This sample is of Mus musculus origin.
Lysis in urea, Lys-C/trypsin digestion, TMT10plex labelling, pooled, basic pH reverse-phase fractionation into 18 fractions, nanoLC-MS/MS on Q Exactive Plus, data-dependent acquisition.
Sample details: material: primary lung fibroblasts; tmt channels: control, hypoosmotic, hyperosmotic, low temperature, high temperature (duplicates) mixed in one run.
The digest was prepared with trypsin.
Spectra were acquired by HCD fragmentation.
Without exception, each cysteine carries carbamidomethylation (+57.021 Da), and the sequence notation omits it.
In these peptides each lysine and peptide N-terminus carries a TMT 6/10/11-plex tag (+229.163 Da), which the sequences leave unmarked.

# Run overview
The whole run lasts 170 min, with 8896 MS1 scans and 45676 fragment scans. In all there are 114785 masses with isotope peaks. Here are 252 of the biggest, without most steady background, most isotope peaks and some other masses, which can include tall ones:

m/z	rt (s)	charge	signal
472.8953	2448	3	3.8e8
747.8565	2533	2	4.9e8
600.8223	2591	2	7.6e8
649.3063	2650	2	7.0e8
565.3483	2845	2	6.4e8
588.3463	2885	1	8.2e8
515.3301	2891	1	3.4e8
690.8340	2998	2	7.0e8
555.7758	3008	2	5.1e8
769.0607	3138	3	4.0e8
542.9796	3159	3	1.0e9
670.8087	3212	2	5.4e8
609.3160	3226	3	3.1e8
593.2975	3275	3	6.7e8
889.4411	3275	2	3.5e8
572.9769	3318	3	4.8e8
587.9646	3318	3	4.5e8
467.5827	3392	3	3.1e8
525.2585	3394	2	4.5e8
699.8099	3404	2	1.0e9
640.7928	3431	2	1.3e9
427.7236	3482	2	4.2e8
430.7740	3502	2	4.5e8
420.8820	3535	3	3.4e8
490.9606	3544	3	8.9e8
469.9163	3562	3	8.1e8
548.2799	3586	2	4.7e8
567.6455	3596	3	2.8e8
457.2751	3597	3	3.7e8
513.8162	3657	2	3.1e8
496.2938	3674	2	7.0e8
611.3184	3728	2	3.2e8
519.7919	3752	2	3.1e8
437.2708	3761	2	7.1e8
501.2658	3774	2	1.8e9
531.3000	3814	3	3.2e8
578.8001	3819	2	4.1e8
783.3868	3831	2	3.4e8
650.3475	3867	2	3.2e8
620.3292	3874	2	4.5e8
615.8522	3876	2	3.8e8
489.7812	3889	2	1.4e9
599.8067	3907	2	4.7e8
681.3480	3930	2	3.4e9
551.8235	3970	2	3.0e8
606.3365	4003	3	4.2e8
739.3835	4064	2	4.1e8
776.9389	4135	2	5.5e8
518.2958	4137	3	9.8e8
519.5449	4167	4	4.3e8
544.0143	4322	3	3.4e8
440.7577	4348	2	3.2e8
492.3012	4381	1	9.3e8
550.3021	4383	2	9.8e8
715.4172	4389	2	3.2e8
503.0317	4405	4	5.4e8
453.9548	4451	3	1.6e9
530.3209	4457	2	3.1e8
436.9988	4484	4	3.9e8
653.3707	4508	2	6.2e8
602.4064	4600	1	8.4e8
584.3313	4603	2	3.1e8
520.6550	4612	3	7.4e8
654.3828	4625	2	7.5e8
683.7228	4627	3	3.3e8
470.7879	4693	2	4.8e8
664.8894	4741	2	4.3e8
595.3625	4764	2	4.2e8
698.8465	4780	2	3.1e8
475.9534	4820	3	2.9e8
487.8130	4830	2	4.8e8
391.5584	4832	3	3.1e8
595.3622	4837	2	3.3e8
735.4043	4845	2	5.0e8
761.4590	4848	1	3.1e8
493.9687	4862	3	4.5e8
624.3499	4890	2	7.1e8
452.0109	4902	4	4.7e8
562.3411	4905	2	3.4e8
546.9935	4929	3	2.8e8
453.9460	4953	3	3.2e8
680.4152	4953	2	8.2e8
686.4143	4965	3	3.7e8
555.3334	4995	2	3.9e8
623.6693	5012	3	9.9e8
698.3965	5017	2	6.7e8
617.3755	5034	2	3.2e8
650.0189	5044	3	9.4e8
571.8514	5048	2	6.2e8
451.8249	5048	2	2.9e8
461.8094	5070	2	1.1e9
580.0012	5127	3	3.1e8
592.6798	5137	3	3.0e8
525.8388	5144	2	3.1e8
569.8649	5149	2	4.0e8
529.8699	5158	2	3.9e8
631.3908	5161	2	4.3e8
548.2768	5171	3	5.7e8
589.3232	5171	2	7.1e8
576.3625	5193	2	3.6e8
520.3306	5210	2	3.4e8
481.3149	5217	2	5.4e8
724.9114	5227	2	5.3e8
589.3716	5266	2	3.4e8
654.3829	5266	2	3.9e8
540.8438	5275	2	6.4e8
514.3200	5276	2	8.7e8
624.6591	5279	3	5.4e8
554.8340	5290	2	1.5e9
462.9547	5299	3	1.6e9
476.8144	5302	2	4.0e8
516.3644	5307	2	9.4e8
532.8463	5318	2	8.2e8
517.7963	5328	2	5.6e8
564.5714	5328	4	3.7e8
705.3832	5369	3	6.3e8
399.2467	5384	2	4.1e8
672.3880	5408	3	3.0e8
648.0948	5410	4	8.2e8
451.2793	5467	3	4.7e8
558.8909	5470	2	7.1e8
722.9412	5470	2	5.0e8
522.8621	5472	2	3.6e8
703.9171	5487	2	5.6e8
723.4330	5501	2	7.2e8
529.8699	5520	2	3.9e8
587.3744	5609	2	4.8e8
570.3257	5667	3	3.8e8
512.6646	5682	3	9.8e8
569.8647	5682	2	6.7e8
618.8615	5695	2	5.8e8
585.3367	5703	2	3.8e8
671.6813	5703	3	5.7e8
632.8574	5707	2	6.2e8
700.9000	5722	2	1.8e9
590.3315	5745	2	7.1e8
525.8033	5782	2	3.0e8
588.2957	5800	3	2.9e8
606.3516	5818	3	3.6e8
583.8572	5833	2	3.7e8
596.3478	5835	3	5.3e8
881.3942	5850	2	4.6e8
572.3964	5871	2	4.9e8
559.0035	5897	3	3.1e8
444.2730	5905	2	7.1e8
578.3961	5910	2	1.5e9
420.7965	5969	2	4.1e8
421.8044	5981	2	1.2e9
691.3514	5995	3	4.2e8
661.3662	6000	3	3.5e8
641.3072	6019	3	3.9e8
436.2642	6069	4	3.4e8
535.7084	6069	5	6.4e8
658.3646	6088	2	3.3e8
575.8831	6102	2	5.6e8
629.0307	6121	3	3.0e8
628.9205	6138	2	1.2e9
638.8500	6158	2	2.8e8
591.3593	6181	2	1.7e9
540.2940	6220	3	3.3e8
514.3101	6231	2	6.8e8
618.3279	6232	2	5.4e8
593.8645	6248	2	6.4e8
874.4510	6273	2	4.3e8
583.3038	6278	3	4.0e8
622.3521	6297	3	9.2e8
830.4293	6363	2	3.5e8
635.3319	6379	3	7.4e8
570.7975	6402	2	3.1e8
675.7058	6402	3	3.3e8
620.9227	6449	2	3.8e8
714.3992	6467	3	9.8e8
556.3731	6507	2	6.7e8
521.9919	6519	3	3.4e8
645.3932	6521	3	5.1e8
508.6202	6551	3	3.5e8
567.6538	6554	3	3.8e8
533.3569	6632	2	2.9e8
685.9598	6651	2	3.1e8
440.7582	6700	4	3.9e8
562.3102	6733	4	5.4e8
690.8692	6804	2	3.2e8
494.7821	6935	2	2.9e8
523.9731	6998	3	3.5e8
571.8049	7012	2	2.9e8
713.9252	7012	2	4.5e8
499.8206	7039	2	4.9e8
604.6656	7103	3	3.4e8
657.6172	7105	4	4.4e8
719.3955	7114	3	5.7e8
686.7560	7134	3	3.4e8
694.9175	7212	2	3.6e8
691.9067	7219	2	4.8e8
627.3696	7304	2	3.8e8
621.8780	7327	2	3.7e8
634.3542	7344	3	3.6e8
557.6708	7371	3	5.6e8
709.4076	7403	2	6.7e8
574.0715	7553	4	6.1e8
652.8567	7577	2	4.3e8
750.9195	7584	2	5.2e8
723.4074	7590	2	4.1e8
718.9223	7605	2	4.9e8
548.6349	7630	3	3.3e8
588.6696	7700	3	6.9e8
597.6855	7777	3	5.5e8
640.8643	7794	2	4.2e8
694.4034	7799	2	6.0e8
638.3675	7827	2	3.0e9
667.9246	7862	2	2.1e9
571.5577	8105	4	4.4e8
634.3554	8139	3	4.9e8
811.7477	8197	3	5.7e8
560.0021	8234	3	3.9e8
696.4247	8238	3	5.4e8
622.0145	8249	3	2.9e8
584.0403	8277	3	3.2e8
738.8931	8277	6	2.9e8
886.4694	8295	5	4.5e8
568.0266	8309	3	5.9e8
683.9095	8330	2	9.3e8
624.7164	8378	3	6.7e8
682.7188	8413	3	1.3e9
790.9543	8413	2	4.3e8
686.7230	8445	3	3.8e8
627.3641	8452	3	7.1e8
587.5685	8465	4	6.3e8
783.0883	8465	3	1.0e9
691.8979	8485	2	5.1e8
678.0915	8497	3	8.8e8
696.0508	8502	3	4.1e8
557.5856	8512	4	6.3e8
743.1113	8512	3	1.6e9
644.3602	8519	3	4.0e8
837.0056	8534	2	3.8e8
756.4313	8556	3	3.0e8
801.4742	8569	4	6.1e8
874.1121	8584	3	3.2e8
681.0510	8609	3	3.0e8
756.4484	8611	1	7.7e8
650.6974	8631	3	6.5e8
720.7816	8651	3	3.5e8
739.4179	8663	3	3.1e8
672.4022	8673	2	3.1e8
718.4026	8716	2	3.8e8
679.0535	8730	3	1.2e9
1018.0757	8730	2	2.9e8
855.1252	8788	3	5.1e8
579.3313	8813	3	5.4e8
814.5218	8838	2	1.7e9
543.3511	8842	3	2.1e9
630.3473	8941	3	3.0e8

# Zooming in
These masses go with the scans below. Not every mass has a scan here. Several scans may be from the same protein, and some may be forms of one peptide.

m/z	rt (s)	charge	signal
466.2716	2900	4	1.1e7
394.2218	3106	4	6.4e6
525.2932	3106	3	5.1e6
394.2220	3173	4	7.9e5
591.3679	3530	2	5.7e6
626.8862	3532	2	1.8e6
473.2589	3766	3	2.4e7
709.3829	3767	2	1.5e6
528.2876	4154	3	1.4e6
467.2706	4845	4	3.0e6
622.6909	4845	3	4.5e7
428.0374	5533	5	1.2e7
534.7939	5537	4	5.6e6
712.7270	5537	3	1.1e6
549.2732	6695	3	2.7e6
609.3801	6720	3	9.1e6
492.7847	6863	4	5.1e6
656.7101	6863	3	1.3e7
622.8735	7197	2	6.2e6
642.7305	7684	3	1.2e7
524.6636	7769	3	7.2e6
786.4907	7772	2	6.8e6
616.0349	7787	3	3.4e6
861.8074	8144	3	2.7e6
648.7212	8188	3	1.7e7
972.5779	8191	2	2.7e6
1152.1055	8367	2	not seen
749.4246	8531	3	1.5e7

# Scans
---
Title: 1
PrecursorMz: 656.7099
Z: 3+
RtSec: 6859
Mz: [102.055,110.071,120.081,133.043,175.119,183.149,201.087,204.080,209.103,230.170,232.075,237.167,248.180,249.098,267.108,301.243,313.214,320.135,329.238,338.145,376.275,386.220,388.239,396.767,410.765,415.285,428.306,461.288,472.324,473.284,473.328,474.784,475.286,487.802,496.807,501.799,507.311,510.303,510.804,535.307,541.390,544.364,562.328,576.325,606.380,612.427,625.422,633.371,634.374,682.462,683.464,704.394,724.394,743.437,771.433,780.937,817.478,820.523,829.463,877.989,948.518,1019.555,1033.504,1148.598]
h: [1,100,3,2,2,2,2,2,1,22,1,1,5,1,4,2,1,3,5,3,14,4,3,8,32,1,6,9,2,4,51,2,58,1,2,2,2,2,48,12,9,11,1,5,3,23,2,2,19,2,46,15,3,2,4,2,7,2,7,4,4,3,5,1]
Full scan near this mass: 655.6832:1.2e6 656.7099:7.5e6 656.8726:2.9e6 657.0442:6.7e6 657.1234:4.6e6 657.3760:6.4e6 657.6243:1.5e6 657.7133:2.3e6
Best candidate: VVLAAHEAMLCAPK
Confidence in the match: 0.99
Protein: TRPM8 channel-associated factor 2 (Tcaf2, Q921K8)
Fragment assignments: 102.06 (immonium E), 110.07 (immonium H), 133.04 (immonium C(cam)), 201.09 (internal EA), 204.08 (internal CA-CO), 209.10 (internal AH), 230.17 (tag ion), 232.08 (internal CA), 237.17 (y2++), 249.10 (internal HE-H2O), 267.11 (internal HE), 301.24 (a1), 320.14 (internal AHE-H2O), 329.24 (b1), 338.15 (internal AHE), 376.28 (y1), 410.77 (b6++), 428.31 (b2), 473.33 (y2), 475.29 (b7++), 501.80 (b8-H2O++), 510.80 (b8++), 541.39 (b3), 544.36 (y3), 576.33 (b9++), 612.43 (b4), 683.46 (b5), 704.39 (y4), 817.48 (y5), 820.52 (b6), 948.52 (y6), 1019.56 (y7), 1148.60 (y8)

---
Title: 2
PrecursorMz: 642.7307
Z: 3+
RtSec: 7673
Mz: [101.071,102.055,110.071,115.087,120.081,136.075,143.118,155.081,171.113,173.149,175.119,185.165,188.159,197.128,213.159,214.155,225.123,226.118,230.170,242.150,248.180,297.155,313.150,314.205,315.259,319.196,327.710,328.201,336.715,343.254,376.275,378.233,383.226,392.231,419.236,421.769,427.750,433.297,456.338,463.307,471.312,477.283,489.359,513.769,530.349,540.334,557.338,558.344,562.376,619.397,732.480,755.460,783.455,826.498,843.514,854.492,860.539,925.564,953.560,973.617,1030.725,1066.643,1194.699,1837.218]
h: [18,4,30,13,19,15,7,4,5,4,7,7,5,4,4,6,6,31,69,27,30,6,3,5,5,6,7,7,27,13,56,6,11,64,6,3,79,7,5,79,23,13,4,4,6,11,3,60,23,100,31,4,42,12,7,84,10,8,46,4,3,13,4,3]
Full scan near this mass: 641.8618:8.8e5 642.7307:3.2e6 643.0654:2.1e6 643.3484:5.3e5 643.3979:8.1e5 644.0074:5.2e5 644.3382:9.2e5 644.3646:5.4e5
Best candidate: LQSPQAVLQLGVSK
Confidence in the match: 0.99
Protein: COMM domain-containing protein 10 (Commd10, Q8JZY2)
Fragment assignments: 101.07 (immonium Q), 143.12 (internal AV-CO), 171.11 (internal AV), 185.17 (internal VL-CO), 213.16 (internal VL), 214.16 (internal LQ-CO), 226.12 (internal PQ), 230.17 (tag ion), 242.15 (internal LQ), 297.16 (internal PQA), 313.15 (internal QSP), 315.26 (a1), 343.25 (b1), 376.28 (y1), 421.77 (y6-H2O++), 463.31 (y2), 471.31 (b2), 530.35 (a3), 540.33 (b3-H2O), 558.34 (b3), 562.38 (y3), 619.40 (y4), 732.48 (y5), 755.46 (a5), 783.46 (b5), 826.50 (a6), 843.51 (y6-NH3), 854.49 (b6), 860.54 (y6), 925.56 (a7), 953.56 (b7), 973.62 (y7), 1066.64 (b8), 1194.70 (b9)

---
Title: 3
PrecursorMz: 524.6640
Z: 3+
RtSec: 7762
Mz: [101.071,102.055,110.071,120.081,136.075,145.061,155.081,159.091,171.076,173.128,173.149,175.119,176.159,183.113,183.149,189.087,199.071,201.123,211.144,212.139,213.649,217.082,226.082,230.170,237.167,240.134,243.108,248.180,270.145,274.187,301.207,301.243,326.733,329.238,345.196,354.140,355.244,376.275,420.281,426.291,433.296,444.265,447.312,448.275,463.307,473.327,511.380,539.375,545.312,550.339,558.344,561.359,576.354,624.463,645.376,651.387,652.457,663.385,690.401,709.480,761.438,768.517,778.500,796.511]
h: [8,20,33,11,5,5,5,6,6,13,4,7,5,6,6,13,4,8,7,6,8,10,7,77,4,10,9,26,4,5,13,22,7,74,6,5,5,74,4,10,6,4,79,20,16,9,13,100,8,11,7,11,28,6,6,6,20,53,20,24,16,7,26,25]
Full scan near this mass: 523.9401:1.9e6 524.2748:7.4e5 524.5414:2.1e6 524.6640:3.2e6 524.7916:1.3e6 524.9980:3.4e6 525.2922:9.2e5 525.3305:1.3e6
Best candidate: VPLIGSLSEAK
Confidence in the match: 0.99
Protein: Glutaminyl-peptide cyclotransferase-like protein (Qpctl, Q8BH73)
Fragment assignments: 102.06 (immonium E), 145.06 (internal GS), 173.13 (internal SL-CO), 183.11 (internal SL-H2O), 183.15 (internal PL-CO), 189.09 (internal SE-CO), 199.07 (internal SE-H2O), 201.12 (internal SL), 211.14 (internal PL), 217.08 (internal SE), 230.17 (tag ion), 301.24 (a1), 329.24 (b1), 376.28 (y1), 426.29 (b2), 447.31 (y2), 511.38 (a3), 539.38 (b3), 558.34 (y3-H2O), 576.35 (y3), 624.46 (a4), 645.38 (y4-H2O), 652.46 (b4), 663.39 (y4), 709.48 (b5), 768.52 (a6), 778.50 (b6-H2O), 796.51 (b6)
Apparently also in the isolation window: AFLEALQNQAETSSK, 4+, precursor 524.54. Ions: 448.28 (b2), 463.31 (y2), 550.34 (y3), 561.36 (b3), 651.39 (y4), 690.40 (b4), 761.44 (b5)

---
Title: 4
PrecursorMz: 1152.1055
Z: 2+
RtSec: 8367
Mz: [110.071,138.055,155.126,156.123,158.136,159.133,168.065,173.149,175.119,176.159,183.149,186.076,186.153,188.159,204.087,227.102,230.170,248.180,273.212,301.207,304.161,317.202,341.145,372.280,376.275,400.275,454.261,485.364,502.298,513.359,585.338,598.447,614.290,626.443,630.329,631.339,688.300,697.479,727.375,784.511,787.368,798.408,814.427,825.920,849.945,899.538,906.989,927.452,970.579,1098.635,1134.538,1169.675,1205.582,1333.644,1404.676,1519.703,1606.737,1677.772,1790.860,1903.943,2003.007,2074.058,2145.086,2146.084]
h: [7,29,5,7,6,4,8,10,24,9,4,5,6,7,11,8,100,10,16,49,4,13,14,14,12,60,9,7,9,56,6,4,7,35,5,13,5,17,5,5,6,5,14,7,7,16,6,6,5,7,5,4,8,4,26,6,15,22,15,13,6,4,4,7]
Best candidate: AVLLASDAQACTLEEVVER
Confidence in the match: 0.99
Protein: Inverted formin-2 (Inf2, E9QLA5)
Fragment assignments: 175.12 (y1), 230.17 (tag ion), 273.21 (a1), 301.21 (b1), 304.16 (y2), 372.28 (a2), 400.28 (b2), 485.36 (a3), 502.30 (y4), 513.36 (b3), 598.45 (a4), 626.44 (b4), 631.34 (y5), 697.48 (b5), 784.51 (b6), 899.54 (b7), 970.58 (b8), 1098.64 (b9), 1134.54 (y9), 1169.68 (b10), 1205.58 (y10), 1333.64 (y11), 1404.68 (y12), 1519.70 (y13), 1606.74 (y14), 1677.77 (y15), 1790.86 (y16), 1903.94 (y17), 2003.01 (y18)

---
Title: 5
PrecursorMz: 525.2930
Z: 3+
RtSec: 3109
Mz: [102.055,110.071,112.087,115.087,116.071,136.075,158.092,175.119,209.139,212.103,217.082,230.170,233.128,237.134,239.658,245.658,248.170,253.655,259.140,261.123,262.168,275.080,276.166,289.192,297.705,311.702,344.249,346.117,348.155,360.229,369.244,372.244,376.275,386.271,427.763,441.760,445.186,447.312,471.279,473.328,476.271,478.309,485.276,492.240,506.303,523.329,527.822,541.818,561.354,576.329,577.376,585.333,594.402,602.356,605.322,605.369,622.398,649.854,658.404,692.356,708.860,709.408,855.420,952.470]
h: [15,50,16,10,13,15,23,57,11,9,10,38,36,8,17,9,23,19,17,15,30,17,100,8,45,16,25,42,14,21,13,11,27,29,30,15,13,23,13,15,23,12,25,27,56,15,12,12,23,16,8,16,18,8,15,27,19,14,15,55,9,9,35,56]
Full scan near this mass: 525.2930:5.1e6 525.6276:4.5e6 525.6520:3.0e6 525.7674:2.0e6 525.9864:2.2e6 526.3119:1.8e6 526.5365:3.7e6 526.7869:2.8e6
Best candidate: RHVPYSLSETR
Confidence in the match: 0.99
Protein: Protein canopy homolog 4 (Cnpy4, Q8BQ47)
Fragment assignments: 102.06 (immonium E), 110.07 (immonium H), 112.09 (immonium R-NH3), 136.08 (immonium Y), 158.09 (y1-NH3), 175.12 (y1), 209.14 (internal HV-CO), 217.08 (internal SE), 230.17 (tag ion), 233.13 (internal PY-CO), 237.13 (internal HV), 253.66 (b2-NH3++), 259.14 (y2-NH3), 261.12 (internal PY), 262.17 (b2++), 276.17 (y2), 311.70 (b3++), 348.16 (internal PYS), 360.23 (b4++), 386.27 (b1), 441.76 (b5++), 476.27 (b6-H2O++), 485.28 (b6++), 492.24 (y4), 506.30 (b2-NH3), 523.33 (b2), 541.82 (b7++), 576.33 (b8-H2O++), 585.33 (b8++), 594.40 (a3), 605.32 (y5), 605.37 (b3-NH3), 622.40 (b3), 649.85 (b9++), 692.36 (y6), 855.42 (y7), 952.47 (y8)

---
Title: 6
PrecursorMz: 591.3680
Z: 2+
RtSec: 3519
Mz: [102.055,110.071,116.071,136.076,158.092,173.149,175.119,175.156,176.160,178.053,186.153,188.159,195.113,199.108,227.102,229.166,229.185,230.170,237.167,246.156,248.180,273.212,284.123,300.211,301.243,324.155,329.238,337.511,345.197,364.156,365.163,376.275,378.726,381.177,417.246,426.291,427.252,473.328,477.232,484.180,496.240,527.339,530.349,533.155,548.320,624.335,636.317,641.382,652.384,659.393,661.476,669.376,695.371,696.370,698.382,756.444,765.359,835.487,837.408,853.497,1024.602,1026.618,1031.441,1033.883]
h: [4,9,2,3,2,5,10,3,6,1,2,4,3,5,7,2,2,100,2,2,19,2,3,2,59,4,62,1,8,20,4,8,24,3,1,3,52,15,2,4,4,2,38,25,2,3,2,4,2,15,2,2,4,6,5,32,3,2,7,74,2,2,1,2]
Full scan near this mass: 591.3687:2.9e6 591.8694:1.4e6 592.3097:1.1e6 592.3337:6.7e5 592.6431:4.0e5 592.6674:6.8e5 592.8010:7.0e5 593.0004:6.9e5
Best candidate: VPPEGPK
Confidence in the match: 0.99
Protein: BAG family molecular chaperone regulator 3 (Bag3, Q9JLV1)
Fragment assignments: 102.06 (immonium E), 195.11 (internal PP), 199.11 (internal PE-CO), 227.10 (internal PE), 230.17 (tag ion), 284.12 (internal PEG), 301.24 (a1), 324.16 (internal PPE), 329.24 (b1), 376.28 (y1), 378.73 (y5++), 381.18 (internal PPEG), 426.29 (b2), 427.25 (y6++), 473.33 (y2), 530.35 (y3), 641.38 (y4-H2O), 652.38 (b4), 659.39 (y4), 756.44 (y5), 835.49 (y6-H2O), 853.50 (y6)

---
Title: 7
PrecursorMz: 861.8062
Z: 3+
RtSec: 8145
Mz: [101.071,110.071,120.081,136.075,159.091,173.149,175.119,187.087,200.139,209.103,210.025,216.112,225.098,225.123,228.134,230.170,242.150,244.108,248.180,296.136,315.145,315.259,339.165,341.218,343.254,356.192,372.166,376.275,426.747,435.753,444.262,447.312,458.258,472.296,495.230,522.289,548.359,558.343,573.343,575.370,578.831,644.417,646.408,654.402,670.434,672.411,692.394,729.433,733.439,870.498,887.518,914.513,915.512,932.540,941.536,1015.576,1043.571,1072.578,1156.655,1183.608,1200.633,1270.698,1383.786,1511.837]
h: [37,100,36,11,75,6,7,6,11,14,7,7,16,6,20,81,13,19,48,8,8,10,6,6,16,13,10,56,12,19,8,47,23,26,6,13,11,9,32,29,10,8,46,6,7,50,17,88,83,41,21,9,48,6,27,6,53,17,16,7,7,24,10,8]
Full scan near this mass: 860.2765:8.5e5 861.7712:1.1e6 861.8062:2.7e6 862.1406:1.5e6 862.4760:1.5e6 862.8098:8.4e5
Best candidate: LETVGWQLNLQMAHSAQAK
Confidence in the match: 0.99
Protein: COMM domain-containing protein 10 (Commd10, Q8JZY2)
Fragment assignments: 101.07 (immonium Q), 110.07 (immonium H), 159.09 (immonium W), 200.14 (internal LN-CO), 209.10 (internal AH), 216.11 (internal GW-CO), 225.10 (internal HS), 228.13 (internal LN), 230.17 (tag ion), 242.15 (internal QL), 244.11 (internal GW), 296.14 (internal AHS), 315.15 (internal WQ), 315.26 (a1), 341.22 (internal LNL), 343.25 (b1), 356.19 (internal QLN), 372.17 (internal GWQ), 376.28 (y1), 426.75 (y6-H2O++), 435.75 (y6++), 447.31 (y2), 472.30 (b2), 558.34 (y3-NH3), 573.34 (b3), 575.37 (y3), 644.42 (a4), 646.41 (y4), 654.40 (b4-H2O), 672.41 (b4), 729.43 (b5), 733.44 (y5), 870.50 (y6), 887.52 (a6), 915.51 (b6), 941.54 (y7), 1015.58 (a7), 1043.57 (b7), 1072.58 (y8), 1156.66 (b8), 1183.61 (y9-NH3), 1200.63 (y9), 1270.70 (b9), 1383.79 (b10), 1511.84 (b11)

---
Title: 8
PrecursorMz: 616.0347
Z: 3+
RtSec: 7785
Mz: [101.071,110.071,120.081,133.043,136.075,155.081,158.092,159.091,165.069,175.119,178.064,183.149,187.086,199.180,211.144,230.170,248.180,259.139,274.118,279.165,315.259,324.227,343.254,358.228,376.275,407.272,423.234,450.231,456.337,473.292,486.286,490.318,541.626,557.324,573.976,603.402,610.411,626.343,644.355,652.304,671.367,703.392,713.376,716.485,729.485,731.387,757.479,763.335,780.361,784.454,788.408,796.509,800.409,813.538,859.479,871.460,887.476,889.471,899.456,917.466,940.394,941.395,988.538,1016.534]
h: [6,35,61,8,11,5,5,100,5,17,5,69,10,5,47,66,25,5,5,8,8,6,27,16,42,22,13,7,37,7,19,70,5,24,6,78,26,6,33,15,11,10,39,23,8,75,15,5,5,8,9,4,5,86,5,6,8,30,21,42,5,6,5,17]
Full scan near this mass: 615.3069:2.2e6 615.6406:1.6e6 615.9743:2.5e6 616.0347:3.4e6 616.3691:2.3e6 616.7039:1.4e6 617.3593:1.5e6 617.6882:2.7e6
Best candidate: QAQNLQGTSLSLK
Confidence in the match: 0.30
Protein: Vomeronasal type-1 receptor 47 (Vmn1r47, Q9EQ51) (or a close relative), if the peptide is right
Fragment assignments: 101.07 (immonium Q), 230.17 (tag ion), 358.23 (b1), 376.28 (y1), 557.32 (b3), 671.37 (b4), 784.45 (b5)
Apparently also in the isolation window: IIPGFM(ox)CQGGDFTR, 3+, precursor 615.31. Ions: 175.12 (y1), 423.23 (y3), 456.34 (b2), 610.41 (b4), 652.30 (y6), 757.48 (b5), 780.36 (y7), 940.39 (y8)

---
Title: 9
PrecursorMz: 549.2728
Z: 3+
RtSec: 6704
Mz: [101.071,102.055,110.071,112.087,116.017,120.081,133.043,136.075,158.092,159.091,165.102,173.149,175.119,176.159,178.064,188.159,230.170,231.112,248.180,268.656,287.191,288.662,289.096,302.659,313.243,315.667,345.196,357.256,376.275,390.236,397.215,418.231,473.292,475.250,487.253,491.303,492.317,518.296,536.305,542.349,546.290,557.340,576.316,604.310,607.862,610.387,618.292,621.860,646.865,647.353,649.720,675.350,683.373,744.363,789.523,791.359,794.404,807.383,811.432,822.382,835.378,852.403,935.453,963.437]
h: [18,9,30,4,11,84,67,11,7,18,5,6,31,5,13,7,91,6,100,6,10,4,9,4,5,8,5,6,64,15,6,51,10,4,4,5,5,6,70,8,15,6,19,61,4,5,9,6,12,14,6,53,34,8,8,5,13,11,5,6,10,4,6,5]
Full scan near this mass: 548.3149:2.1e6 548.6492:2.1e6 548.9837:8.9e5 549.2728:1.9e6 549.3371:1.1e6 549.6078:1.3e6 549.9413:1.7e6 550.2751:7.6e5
Best candidate: GMWACQFCK
Confidence in the match: 0.99
Protein: R86 (Serpinb9b, Q9DAV6)
Fragment assignments: 101.07 (immonium Q), 120.08 (immonium F), 133.04 (immonium C(cam)), 159.09 (immonium W), 230.17 (tag ion), 268.66 (y2++), 287.19 (b1), 289.10 (internal CQ), 376.28 (y1), 390.24 (a2), 418.23 (b2), 518.30 (y2-H2O), 536.31 (y2), 576.32 (a3), 604.31 (b3), 647.35 (a4), 675.35 (b4), 683.37 (y3), 794.40 (y4-NH3), 807.38 (a5), 811.43 (y4), 835.38 (b5), 963.44 (b6)

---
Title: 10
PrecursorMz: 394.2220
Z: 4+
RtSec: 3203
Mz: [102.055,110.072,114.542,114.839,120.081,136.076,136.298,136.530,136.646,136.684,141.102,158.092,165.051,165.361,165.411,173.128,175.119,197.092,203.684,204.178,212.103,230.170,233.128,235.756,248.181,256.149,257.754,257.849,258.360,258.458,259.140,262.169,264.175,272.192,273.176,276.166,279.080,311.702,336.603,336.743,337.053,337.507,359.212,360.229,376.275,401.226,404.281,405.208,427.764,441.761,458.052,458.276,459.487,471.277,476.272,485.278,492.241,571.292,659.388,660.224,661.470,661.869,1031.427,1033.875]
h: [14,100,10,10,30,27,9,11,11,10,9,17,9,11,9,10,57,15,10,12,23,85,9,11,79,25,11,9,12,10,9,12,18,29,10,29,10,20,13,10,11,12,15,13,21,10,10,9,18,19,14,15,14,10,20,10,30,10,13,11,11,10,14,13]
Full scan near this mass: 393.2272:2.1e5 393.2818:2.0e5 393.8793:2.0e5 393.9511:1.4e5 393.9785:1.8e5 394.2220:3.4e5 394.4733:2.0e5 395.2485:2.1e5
Same neutral mass as scan 5, at another charge, but 2 min later. Recurring here: scan 5's b2++, b3++, b4++, b5++, b6++, y1, y2 and y4.
Best candidate: RHVPYSLSETR
Confidence in the match: 0.99
Protein: Protein canopy homolog 4 (Cnpy4, Q8BQ47)
Fragment assignments: 102.06 (immonium E), 110.07 (immonium H), 136.08 (immonium Y), 158.09 (y1-NH3), 175.12 (y1), 230.17 (tag ion), 259.14 (y2-NH3), 262.17 (b2++), 276.17 (y2), 311.70 (b3++), 360.23 (b4++), 405.21 (y3), 441.76 (b5++), 476.27 (b6-H2O++), 485.28 (b6++), 492.24 (y4)

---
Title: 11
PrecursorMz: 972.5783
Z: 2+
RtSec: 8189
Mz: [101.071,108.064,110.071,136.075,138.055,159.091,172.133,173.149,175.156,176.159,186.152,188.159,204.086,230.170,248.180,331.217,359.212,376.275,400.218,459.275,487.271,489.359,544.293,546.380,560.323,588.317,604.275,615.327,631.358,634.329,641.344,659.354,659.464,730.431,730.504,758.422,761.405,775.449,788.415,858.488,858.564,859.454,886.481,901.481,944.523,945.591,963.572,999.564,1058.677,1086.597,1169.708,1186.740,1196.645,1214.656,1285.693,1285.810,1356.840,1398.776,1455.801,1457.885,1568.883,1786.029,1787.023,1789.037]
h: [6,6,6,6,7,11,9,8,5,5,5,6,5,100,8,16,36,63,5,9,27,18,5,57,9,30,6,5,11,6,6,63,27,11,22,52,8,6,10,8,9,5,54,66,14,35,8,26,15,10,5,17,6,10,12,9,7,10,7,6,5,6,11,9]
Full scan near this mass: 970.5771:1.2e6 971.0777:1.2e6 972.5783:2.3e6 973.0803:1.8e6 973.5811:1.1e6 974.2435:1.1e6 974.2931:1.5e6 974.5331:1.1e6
Best candidate: EQTAVQISQALGLK
Confidence in the match: 0.99
Protein: R86 (Serpinb9b, Q9DAV6)
Fragment assignments: 101.07 (immonium Q), 230.17 (tag ion), 331.22 (a1), 359.21 (b1), 376.28 (y1), 400.22 (internal QTAV), 459.28 (a2), 487.27 (b2), 489.36 (y2), 546.38 (y3), 560.32 (a3), 588.32 (b3), 631.36 (a4), 641.34 (b4-H2O), 659.35 (b4), 659.46 (y4), 730.43 (a5), 730.50 (y5), 758.42 (b5), 858.49 (a6), 858.56 (y6), 886.48 (b6), 945.59 (y7), 963.57 (precursor-H2O++), 999.56 (b7), 1058.68 (y8), 1086.60 (b8), 1169.71 (y9-NH3), 1186.74 (y9), 1196.65 (b9-H2O), 1214.66 (b9), 1285.69 (b10), 1285.81 (y10), 1356.84 (y11), 1398.78 (b11), 1455.80 (b12), 1457.89 (y12), 1568.88 (b13)

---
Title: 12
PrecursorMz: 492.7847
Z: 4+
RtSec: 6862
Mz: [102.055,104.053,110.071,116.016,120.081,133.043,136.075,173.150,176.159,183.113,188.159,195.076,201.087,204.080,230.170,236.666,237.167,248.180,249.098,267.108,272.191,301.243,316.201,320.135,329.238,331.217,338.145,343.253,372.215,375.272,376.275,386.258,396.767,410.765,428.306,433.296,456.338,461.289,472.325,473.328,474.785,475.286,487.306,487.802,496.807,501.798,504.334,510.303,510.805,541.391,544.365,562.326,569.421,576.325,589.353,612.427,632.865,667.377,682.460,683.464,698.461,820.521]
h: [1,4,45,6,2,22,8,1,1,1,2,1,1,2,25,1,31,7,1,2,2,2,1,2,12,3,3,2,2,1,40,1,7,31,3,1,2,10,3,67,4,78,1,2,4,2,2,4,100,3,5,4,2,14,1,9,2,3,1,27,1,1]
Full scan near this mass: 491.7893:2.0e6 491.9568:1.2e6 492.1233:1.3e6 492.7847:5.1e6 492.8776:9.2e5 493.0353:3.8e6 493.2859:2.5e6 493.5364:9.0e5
The same neutral mass as scan 1, in a different charge state and at about the same time. Recurring here: that scan's b6++, b7++, b8++, b9++, y1, y2, y2++ and y3.
Best candidate: VVLAAHEAMLCAPK
Confidence in the match: 0.99
Protein: TRPM8 channel-associated factor 2 (Tcaf2, Q921K8)
Fragment assignments: 102.06 (immonium E), 104.05 (immonium M), 110.07 (immonium H), 133.04 (immonium C(cam)), 201.09 (internal EA), 230.17 (tag ion), 237.17 (y2++), 249.10 (internal HE-H2O), 267.11 (internal HE), 301.24 (a1), 320.14 (internal AHE-H2O), 329.24 (b1), 338.15 (internal AHE), 376.28 (y1), 410.77 (b6++), 428.31 (b2), 473.33 (y2), 475.29 (b7++), 501.80 (b8-H2O++), 510.81 (b8++), 541.39 (b3), 544.37 (y3), 576.33 (b9++), 612.43 (b4), 632.87 (b10++), 683.46 (b5), 820.52 (b6)

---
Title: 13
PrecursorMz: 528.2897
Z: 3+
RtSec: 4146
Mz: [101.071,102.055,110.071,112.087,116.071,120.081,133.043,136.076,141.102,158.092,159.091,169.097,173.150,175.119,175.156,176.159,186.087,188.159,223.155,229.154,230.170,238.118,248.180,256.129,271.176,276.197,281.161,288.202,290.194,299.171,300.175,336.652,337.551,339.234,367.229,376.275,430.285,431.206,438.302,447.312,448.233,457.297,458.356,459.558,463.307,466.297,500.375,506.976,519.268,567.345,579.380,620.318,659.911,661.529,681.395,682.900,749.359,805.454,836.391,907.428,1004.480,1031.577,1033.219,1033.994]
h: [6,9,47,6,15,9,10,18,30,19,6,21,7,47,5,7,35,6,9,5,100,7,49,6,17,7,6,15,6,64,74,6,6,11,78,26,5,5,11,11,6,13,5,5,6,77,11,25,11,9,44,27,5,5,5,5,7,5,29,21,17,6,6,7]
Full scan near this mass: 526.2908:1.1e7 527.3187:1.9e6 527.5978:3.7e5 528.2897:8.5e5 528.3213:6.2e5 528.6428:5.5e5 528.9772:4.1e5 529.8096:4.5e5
Best candidate: HVLPASETACLR
Confidence in the match: 0.99
Protein: Protein canopy homolog 4 (Cnpy4, Q8BQ47)
Fragment assignments: 102.06 (immonium E), 110.07 (immonium H), 112.09 (immonium R-NH3), 133.04 (immonium C(cam)), 141.10 (internal PA-CO), 158.09 (y1-NH3), 169.10 (internal PA), 175.12 (y1), 230.17 (tag ion), 238.12 (internal PAS-H2O), 256.13 (internal PAS), 271.18 (y2-NH3), 288.20 (y2), 290.19 (b3++), 339.23 (a1), 367.23 (b1), 431.21 (y3-NH3), 438.30 (a2), 448.23 (y3), 466.30 (b2), 519.27 (y4), 579.38 (b3), 620.32 (y5), 749.36 (y6), 836.39 (y7), 907.43 (y8), 1004.48 (y9)

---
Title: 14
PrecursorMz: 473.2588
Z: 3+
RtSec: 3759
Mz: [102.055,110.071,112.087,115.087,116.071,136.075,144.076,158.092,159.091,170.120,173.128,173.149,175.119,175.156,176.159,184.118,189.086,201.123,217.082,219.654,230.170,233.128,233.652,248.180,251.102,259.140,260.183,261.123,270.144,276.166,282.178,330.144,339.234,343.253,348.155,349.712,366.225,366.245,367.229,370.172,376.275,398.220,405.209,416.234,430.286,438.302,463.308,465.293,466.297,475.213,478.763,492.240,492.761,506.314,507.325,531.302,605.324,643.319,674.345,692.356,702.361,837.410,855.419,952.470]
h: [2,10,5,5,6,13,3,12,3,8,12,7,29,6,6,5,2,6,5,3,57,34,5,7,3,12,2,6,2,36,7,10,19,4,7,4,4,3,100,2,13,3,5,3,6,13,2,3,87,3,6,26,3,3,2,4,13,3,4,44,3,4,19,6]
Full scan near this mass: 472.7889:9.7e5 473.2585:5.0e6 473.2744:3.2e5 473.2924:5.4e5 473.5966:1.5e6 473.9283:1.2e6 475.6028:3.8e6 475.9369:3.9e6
Compared with scan 5, this peptide measures about 156.10 Da lighter. The peaks in common include scan 5's y1, y2, y4, y5, y6, y7 and y8. Moved by the same mass, divided by the ion's charge: scan 5's b2 to 367.23 (b1 here), b2++ to 184.12 (b1++ here), b3 to 466.30 (b2 here), b3++ to 233.65 (b2++ here), b4++ to 282.18 (b3++ here).
Best candidate: HVPYSLSETR
Confidence in the match: 0.99
Protein: Protein canopy homolog 4 (Cnpy4, Q8BQ47)
Fragment assignments: 102.06 (immonium E), 110.07 (immonium H), 112.09 (immonium R-NH3), 136.08 (immonium Y), 158.09 (y1-NH3), 173.13 (internal SL-CO), 175.12 (y1), 184.12 (b1++), 189.09 (internal SE-CO), 201.12 (internal SL), 217.08 (internal SE), 230.17 (tag ion), 233.13 (internal PY-CO), 233.65 (b2++), 251.10 (internal YS), 259.14 (y2-NH3), 261.12 (internal PY), 276.17 (y2), 282.18 (b3++), 330.14 (internal PYS-H2O), 339.23 (a1), 348.16 (internal PYS), 367.23 (b1), 398.22 (b5-H2O++), 405.21 (y3), 438.30 (a2), 466.30 (b2), 475.21 (y4-NH3), 492.24 (y4), 605.32 (y5), 674.35 (y6-H2O), 692.36 (y6), 837.41 (y7-H2O), 855.42 (y7), 952.47 (y8)

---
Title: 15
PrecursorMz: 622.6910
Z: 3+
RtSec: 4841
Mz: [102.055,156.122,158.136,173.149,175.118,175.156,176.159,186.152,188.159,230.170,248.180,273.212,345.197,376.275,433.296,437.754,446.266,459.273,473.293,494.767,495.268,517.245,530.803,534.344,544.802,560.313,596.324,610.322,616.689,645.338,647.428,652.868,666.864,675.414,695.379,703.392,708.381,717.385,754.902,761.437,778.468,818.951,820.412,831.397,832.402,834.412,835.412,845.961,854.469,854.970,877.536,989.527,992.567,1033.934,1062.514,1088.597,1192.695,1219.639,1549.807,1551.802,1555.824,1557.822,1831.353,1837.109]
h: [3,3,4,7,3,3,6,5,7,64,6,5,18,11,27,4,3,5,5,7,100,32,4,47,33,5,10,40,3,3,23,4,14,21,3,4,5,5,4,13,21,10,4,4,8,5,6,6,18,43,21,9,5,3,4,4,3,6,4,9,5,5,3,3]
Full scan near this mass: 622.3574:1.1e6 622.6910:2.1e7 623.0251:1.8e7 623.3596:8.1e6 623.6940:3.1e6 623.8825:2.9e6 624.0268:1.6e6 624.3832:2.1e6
Best candidate: DGDKDVMITGK
Confidence in the match: 0.99
Protein: Plexin-B2 (Plxnb2, B2RXS4)
Fragment assignments: 230.17 (tag ion), 345.20 (b1), 376.28 (y1), 433.30 (y2), 437.75 (b4++), 473.29 (internal DK), 495.27 (b5++), 517.25 (b3), 534.34 (y3), 544.80 (b6++), 610.32 (b7++), 616.69 (precursor-H2O+++), 645.34 (internal GDKD), 647.43 (y4), 666.86 (b8++), 675.41 (y8++), 708.38 (b9-H2O++), 717.39 (b9++), 761.44 (y10++), 778.47 (y5), 877.54 (y6), 989.53 (b5), 992.57 (y7), 1088.60 (b6), 1219.64 (b7)

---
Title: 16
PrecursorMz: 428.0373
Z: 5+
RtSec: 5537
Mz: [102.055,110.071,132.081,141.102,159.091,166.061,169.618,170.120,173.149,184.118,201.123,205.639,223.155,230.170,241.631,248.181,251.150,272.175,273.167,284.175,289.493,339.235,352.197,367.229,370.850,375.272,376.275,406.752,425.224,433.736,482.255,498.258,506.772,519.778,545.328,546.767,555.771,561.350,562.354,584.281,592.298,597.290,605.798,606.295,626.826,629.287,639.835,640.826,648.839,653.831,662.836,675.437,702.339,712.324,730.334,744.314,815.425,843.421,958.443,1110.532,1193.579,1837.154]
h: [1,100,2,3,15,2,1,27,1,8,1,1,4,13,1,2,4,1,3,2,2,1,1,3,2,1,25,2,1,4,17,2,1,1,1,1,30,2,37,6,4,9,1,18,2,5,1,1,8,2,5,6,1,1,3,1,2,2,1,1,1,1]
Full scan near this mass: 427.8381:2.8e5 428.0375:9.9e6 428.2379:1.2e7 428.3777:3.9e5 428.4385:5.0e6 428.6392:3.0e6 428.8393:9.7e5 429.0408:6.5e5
Best candidate: HDIRDEDTIHIWK
Confidence in the match: 0.99
Protein: Plexin-B2 (Plxnb2, B2RXS4)
Fragment assignments: 102.06 (immonium E), 110.07 (immonium H), 159.09 (immonium W), 184.12 (b1++), 230.17 (tag ion), 241.63 (b2++), 251.15 (b4+++), 273.17 (y2-NH3++), 289.49 (b5+++), 339.24 (a1), 352.20 (internal TIH), 367.23 (b1), 370.85 (b7+++), 376.28 (y1), 406.75 (y4++), 425.22 (b5-NH3++), 433.74 (b5++), 482.26 (b2), 498.26 (b6++), 545.33 (y2-NH3), 546.77 (b7-H2O++), 555.77 (b7++), 562.35 (y2), 597.29 (b8-H2O++), 606.30 (b8++), 653.83 (b9-H2O++), 662.84 (b9++), 675.44 (y3), 1110.53 (b7), 1193.58 (b8-H2O)

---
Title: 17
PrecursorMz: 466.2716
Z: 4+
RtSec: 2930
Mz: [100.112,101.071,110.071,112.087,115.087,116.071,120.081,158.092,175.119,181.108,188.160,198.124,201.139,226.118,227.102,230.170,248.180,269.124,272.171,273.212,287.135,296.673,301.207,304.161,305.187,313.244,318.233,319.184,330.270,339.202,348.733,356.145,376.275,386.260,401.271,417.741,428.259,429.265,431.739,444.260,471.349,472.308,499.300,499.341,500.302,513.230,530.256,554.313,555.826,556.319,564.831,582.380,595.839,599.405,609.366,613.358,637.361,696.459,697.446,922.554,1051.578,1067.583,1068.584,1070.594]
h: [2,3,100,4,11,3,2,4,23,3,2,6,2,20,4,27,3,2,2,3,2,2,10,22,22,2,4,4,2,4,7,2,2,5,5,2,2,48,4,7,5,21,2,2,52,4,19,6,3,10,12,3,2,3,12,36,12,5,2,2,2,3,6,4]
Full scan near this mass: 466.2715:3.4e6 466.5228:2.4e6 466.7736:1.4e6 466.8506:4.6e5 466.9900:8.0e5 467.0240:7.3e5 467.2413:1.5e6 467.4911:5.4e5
Best candidate: AQAHPQLKPEER
Confidence in the match: 0.99
Protein: TRPM8 channel-associated factor 2 (Tcaf2, Q921K8)
Fragment assignments: 101.07 (immonium Q), 110.07 (immonium H), 112.09 (immonium R-NH3), 158.09 (y1-NH3), 175.12 (y1), 198.12 (internal PQ-CO), 226.12 (internal PQ), 227.10 (internal PE), 230.17 (tag ion), 273.21 (a1), 287.14 (y2-NH3), 301.21 (b1), 304.16 (y2), 319.18 (b4++), 339.20 (internal PQL), 356.15 (internal PEE), 401.27 (a2), 429.27 (b2), 431.74 (b6++), 444.26 (y5++), 471.35 (internal LK), 472.31 (a3), 500.30 (b3), 513.23 (y4-NH3), 530.26 (y4), 555.83 (y7-H2O++), 556.32 (y7-NH3++), 564.83 (y7++), 599.41 (internal QLK), 609.37 (a4), 613.36 (y8++), 637.36 (b4), 696.46 (internal PQLK), 697.45 (internal LKPE), 922.55 (internal PQLKPE)

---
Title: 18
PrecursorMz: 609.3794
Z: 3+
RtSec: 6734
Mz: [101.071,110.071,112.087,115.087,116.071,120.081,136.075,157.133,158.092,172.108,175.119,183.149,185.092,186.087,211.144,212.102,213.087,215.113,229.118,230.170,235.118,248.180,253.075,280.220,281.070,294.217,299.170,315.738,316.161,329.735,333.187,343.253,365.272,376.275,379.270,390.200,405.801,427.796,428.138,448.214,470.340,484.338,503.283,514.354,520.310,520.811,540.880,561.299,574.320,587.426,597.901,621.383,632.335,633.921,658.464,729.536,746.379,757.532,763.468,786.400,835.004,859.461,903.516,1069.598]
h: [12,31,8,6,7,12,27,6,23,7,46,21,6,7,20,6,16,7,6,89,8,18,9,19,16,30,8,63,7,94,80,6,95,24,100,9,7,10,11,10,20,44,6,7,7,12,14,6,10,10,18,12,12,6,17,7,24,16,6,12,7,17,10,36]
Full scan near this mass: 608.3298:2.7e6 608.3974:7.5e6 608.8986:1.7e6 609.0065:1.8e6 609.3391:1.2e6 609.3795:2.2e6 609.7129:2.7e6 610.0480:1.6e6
Best candidate: KAVPLINAIDTGR
Confidence in the match: 0.99
Protein: COMM domain-containing protein 10 (Commd10, Q8JZY2)
Fragment assignments: 112.09 (immonium R-NH3), 158.09 (y1-NH3), 175.12 (y1), 183.15 (internal PL-CO), 186.09 (internal NA), 211.14 (internal PL), 215.11 (y2-NH3), 229.12 (internal ID), 230.17 (tag ion), 294.22 (b1++), 299.17 (internal INA), 316.16 (y3-NH3), 329.74 (b2++), 333.19 (y3), 379.27 (b3++), 427.80 (b4++), 448.21 (y4), 484.34 (b5++), 540.88 (b6++), 561.30 (y5), 587.43 (b1), 597.90 (b7++), 632.34 (y6), 658.46 (b2), 729.54 (a3), 746.38 (y7), 757.53 (b3), 859.46 (y8), 1069.60 (y10)

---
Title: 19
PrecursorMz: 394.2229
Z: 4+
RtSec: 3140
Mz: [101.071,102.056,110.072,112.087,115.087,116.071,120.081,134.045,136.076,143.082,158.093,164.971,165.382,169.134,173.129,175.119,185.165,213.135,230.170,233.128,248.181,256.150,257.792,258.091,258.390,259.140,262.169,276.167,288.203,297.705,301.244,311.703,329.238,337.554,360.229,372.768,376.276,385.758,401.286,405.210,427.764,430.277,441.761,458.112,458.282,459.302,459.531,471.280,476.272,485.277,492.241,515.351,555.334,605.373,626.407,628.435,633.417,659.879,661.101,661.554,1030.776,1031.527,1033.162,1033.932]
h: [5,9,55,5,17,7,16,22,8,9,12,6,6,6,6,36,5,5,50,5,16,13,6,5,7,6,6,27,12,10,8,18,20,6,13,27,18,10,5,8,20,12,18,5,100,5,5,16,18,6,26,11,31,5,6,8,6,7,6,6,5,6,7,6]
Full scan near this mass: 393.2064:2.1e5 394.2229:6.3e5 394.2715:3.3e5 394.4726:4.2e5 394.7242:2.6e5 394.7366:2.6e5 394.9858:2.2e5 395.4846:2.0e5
Same precursor as scan 10. The peaks in common include scan 10's b3++, b4++, b5++, b6++, y1, y2, y3 and y4.
Best candidate: RHVPYSLSETR
Confidence in the match: 0.99
Protein: Protein canopy homolog 4 (Cnpy4, Q8BQ47)
Fragment assignments: 102.06 (immonium E), 110.07 (immonium H), 112.09 (immonium R-NH3), 136.08 (immonium Y), 158.09 (y1-NH3), 175.12 (y1), 230.17 (tag ion), 259.14 (y2-NH3), 262.17 (b2++), 276.17 (y2), 311.70 (b3++), 360.23 (b4++), 405.21 (y3), 441.76 (b5++), 476.27 (b6-H2O++), 485.28 (b6++), 492.24 (y4), 605.37 (b3-NH3)

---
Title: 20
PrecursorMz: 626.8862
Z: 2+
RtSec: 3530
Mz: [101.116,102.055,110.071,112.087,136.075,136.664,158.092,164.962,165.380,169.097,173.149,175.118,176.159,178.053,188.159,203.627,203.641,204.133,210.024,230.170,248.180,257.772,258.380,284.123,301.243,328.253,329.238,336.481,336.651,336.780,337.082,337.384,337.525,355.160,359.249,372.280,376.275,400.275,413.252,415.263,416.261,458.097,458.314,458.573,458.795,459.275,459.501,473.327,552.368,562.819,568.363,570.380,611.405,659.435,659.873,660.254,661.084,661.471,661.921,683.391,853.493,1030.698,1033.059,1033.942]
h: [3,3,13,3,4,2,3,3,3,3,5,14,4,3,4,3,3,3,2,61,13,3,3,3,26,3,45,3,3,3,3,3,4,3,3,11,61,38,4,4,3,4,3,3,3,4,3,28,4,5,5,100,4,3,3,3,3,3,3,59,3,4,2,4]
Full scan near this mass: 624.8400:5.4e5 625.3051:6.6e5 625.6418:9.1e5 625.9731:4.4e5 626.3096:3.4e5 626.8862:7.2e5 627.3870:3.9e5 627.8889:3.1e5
Best candidate: VAPADPPK
Confidence in the match: 0.99
Protein: Inverted formin-2 (Inf2, E9QLA5)
Fragment assignments: 169.10 (internal AP), 230.17 (tag ion), 284.12 (internal PAD), 301.24 (a1), 329.24 (b1), 355.16 (internal APAD), 359.25 (y1-NH3), 372.28 (a2), 376.28 (y1), 400.28 (b2), 473.33 (y2), 552.37 (y3-H2O), 568.36 (b4), 570.38 (y3), 683.39 (b5), 853.49 (y6)

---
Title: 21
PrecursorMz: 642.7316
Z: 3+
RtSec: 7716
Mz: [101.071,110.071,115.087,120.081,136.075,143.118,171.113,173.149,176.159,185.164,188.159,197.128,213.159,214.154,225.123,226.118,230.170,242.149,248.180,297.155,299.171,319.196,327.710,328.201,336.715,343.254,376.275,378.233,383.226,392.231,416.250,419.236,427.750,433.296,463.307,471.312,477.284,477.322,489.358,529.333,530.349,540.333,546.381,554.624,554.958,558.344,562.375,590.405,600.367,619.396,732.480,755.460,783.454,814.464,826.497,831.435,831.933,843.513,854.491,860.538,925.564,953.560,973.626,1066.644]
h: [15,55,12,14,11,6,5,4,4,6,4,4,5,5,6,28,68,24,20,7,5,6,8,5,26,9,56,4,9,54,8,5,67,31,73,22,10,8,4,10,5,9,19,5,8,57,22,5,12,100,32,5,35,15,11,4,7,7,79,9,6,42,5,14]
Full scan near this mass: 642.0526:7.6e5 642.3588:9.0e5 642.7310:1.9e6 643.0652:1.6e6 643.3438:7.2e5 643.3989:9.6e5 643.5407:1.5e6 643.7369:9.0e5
Same precursor as scan 2. Shared peaks include that scan's b8, y1, y2, y3, y4, y5, y6 and y7.
Best candidate: LQSPQAVLQLGVSK
Confidence in the match: 0.99
Protein: COMM domain-containing protein 10 (Commd10, Q8JZY2)
Fragment assignments: 101.07 (immonium Q), 143.12 (internal AV-CO), 171.11 (internal AV), 185.16 (internal VL-CO), 213.16 (internal VL), 214.15 (internal LQ-CO), 226.12 (internal PQ), 230.17 (tag ion), 242.15 (internal LQ), 297.16 (internal PQA), 299.17 (internal QAV), 343.25 (b1), 376.28 (y1), 463.31 (y2), 471.31 (b2), 530.35 (a3), 540.33 (b3-H2O), 558.34 (b3), 562.38 (y3), 619.40 (y4), 732.48 (y5), 755.46 (a5), 783.45 (b5), 826.50 (a6), 843.51 (y6-NH3), 854.49 (b6), 860.54 (y6), 925.56 (a7), 953.56 (b7), 973.63 (y7), 1066.64 (b8)

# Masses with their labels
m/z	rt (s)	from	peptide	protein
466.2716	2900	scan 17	AQAHPQLKPEER	Tcaf2
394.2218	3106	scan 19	RHVPYSLSETR	Cnpy4
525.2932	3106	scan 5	RHVPYSLSETR	Cnpy4
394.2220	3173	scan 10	RHVPYSLSETR	Cnpy4
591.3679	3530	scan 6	VPPEGPK	Bag3
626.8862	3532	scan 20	VAPADPPK	Inf2
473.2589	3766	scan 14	HVPYSLSETR	Cnpy4
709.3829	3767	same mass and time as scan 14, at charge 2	HVPYSLSETR	Cnpy4
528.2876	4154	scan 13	HVLPASETACLR	Cnpy4
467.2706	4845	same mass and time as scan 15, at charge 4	DGDKDVMITGK	Plxnb2
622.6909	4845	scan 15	DGDKDVMITGK	Plxnb2
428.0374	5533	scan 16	HDIRDEDTIHIWK	Plxnb2
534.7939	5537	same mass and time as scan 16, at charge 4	HDIRDEDTIHIWK	Plxnb2
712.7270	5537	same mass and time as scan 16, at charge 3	HDIRDEDTIHIWK	Plxnb2
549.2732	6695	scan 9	GMWACQFCK	Serpinb9b
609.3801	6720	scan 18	KAVPLINAIDTGR	Commd10
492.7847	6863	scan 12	VVLAAHEAMLCAPK	Tcaf2
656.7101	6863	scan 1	VVLAAHEAMLCAPK	Tcaf2
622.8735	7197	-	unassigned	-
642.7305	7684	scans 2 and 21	LQSPQAVLQLGVSK	Commd10
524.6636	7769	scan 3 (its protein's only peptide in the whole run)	VPLIGSLSEAK	Qpctl (rests on one peptide)
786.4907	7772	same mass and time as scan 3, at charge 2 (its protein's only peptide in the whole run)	VPLIGSLSEAK	Qpctl (rests on one peptide)
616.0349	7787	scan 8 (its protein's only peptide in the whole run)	QAQNLQGTSLSLK (only a guess)	Vmn1r47 (or a close relative), if the peptide is right (rests on one peptide)
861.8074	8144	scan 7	LETVGWQLNLQMAHSAQAK	Commd10
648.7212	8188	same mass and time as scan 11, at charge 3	EQTAVQISQALGLK	Serpinb9b
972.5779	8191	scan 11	EQTAVQISQALGLK	Serpinb9b
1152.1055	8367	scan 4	AVLLASDAQACTLEEVVER	Inf2
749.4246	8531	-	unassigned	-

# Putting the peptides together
- Scans 1, 12 and 17: 2 peptides of TRPM8 channel-associated factor 2 (Tcaf2, Q921K8). These scans cover residues 269-282 and 797-808 of its 919 residues.
- Scans 2, 7, 18 and 21: 3 peptides of COMM domain-containing protein 10 (Commd10, Q8JZY2). These scans cover residues 17-29 and 134-166 of its 202 residues.
- Scans 4 and 20: 2 peptides of Inverted formin-2 (Inf2, E9QLA5). These scans cover residues 322-340 and 1033-1040 of its 1271 residues.
- Scans 5, 10, 13, 14 and 19: 3 peptides of Protein canopy homolog 4 (Cnpy4, Q8BQ47). These scans cover residues 81-91 and 193-204 of its 245 residues.
- Scans 9 and 11: 2 peptides of R86 (Serpinb9b, Q9DAV6). These scans cover residues 48-61 and 169-177 of its 377 residues.
- Scans 15 and 16: 2 peptides of Plexin-B2 (Plxnb2, B2RXS4). These scans cover residues 1295-1305 and 1672-1684 of its 1842 residues.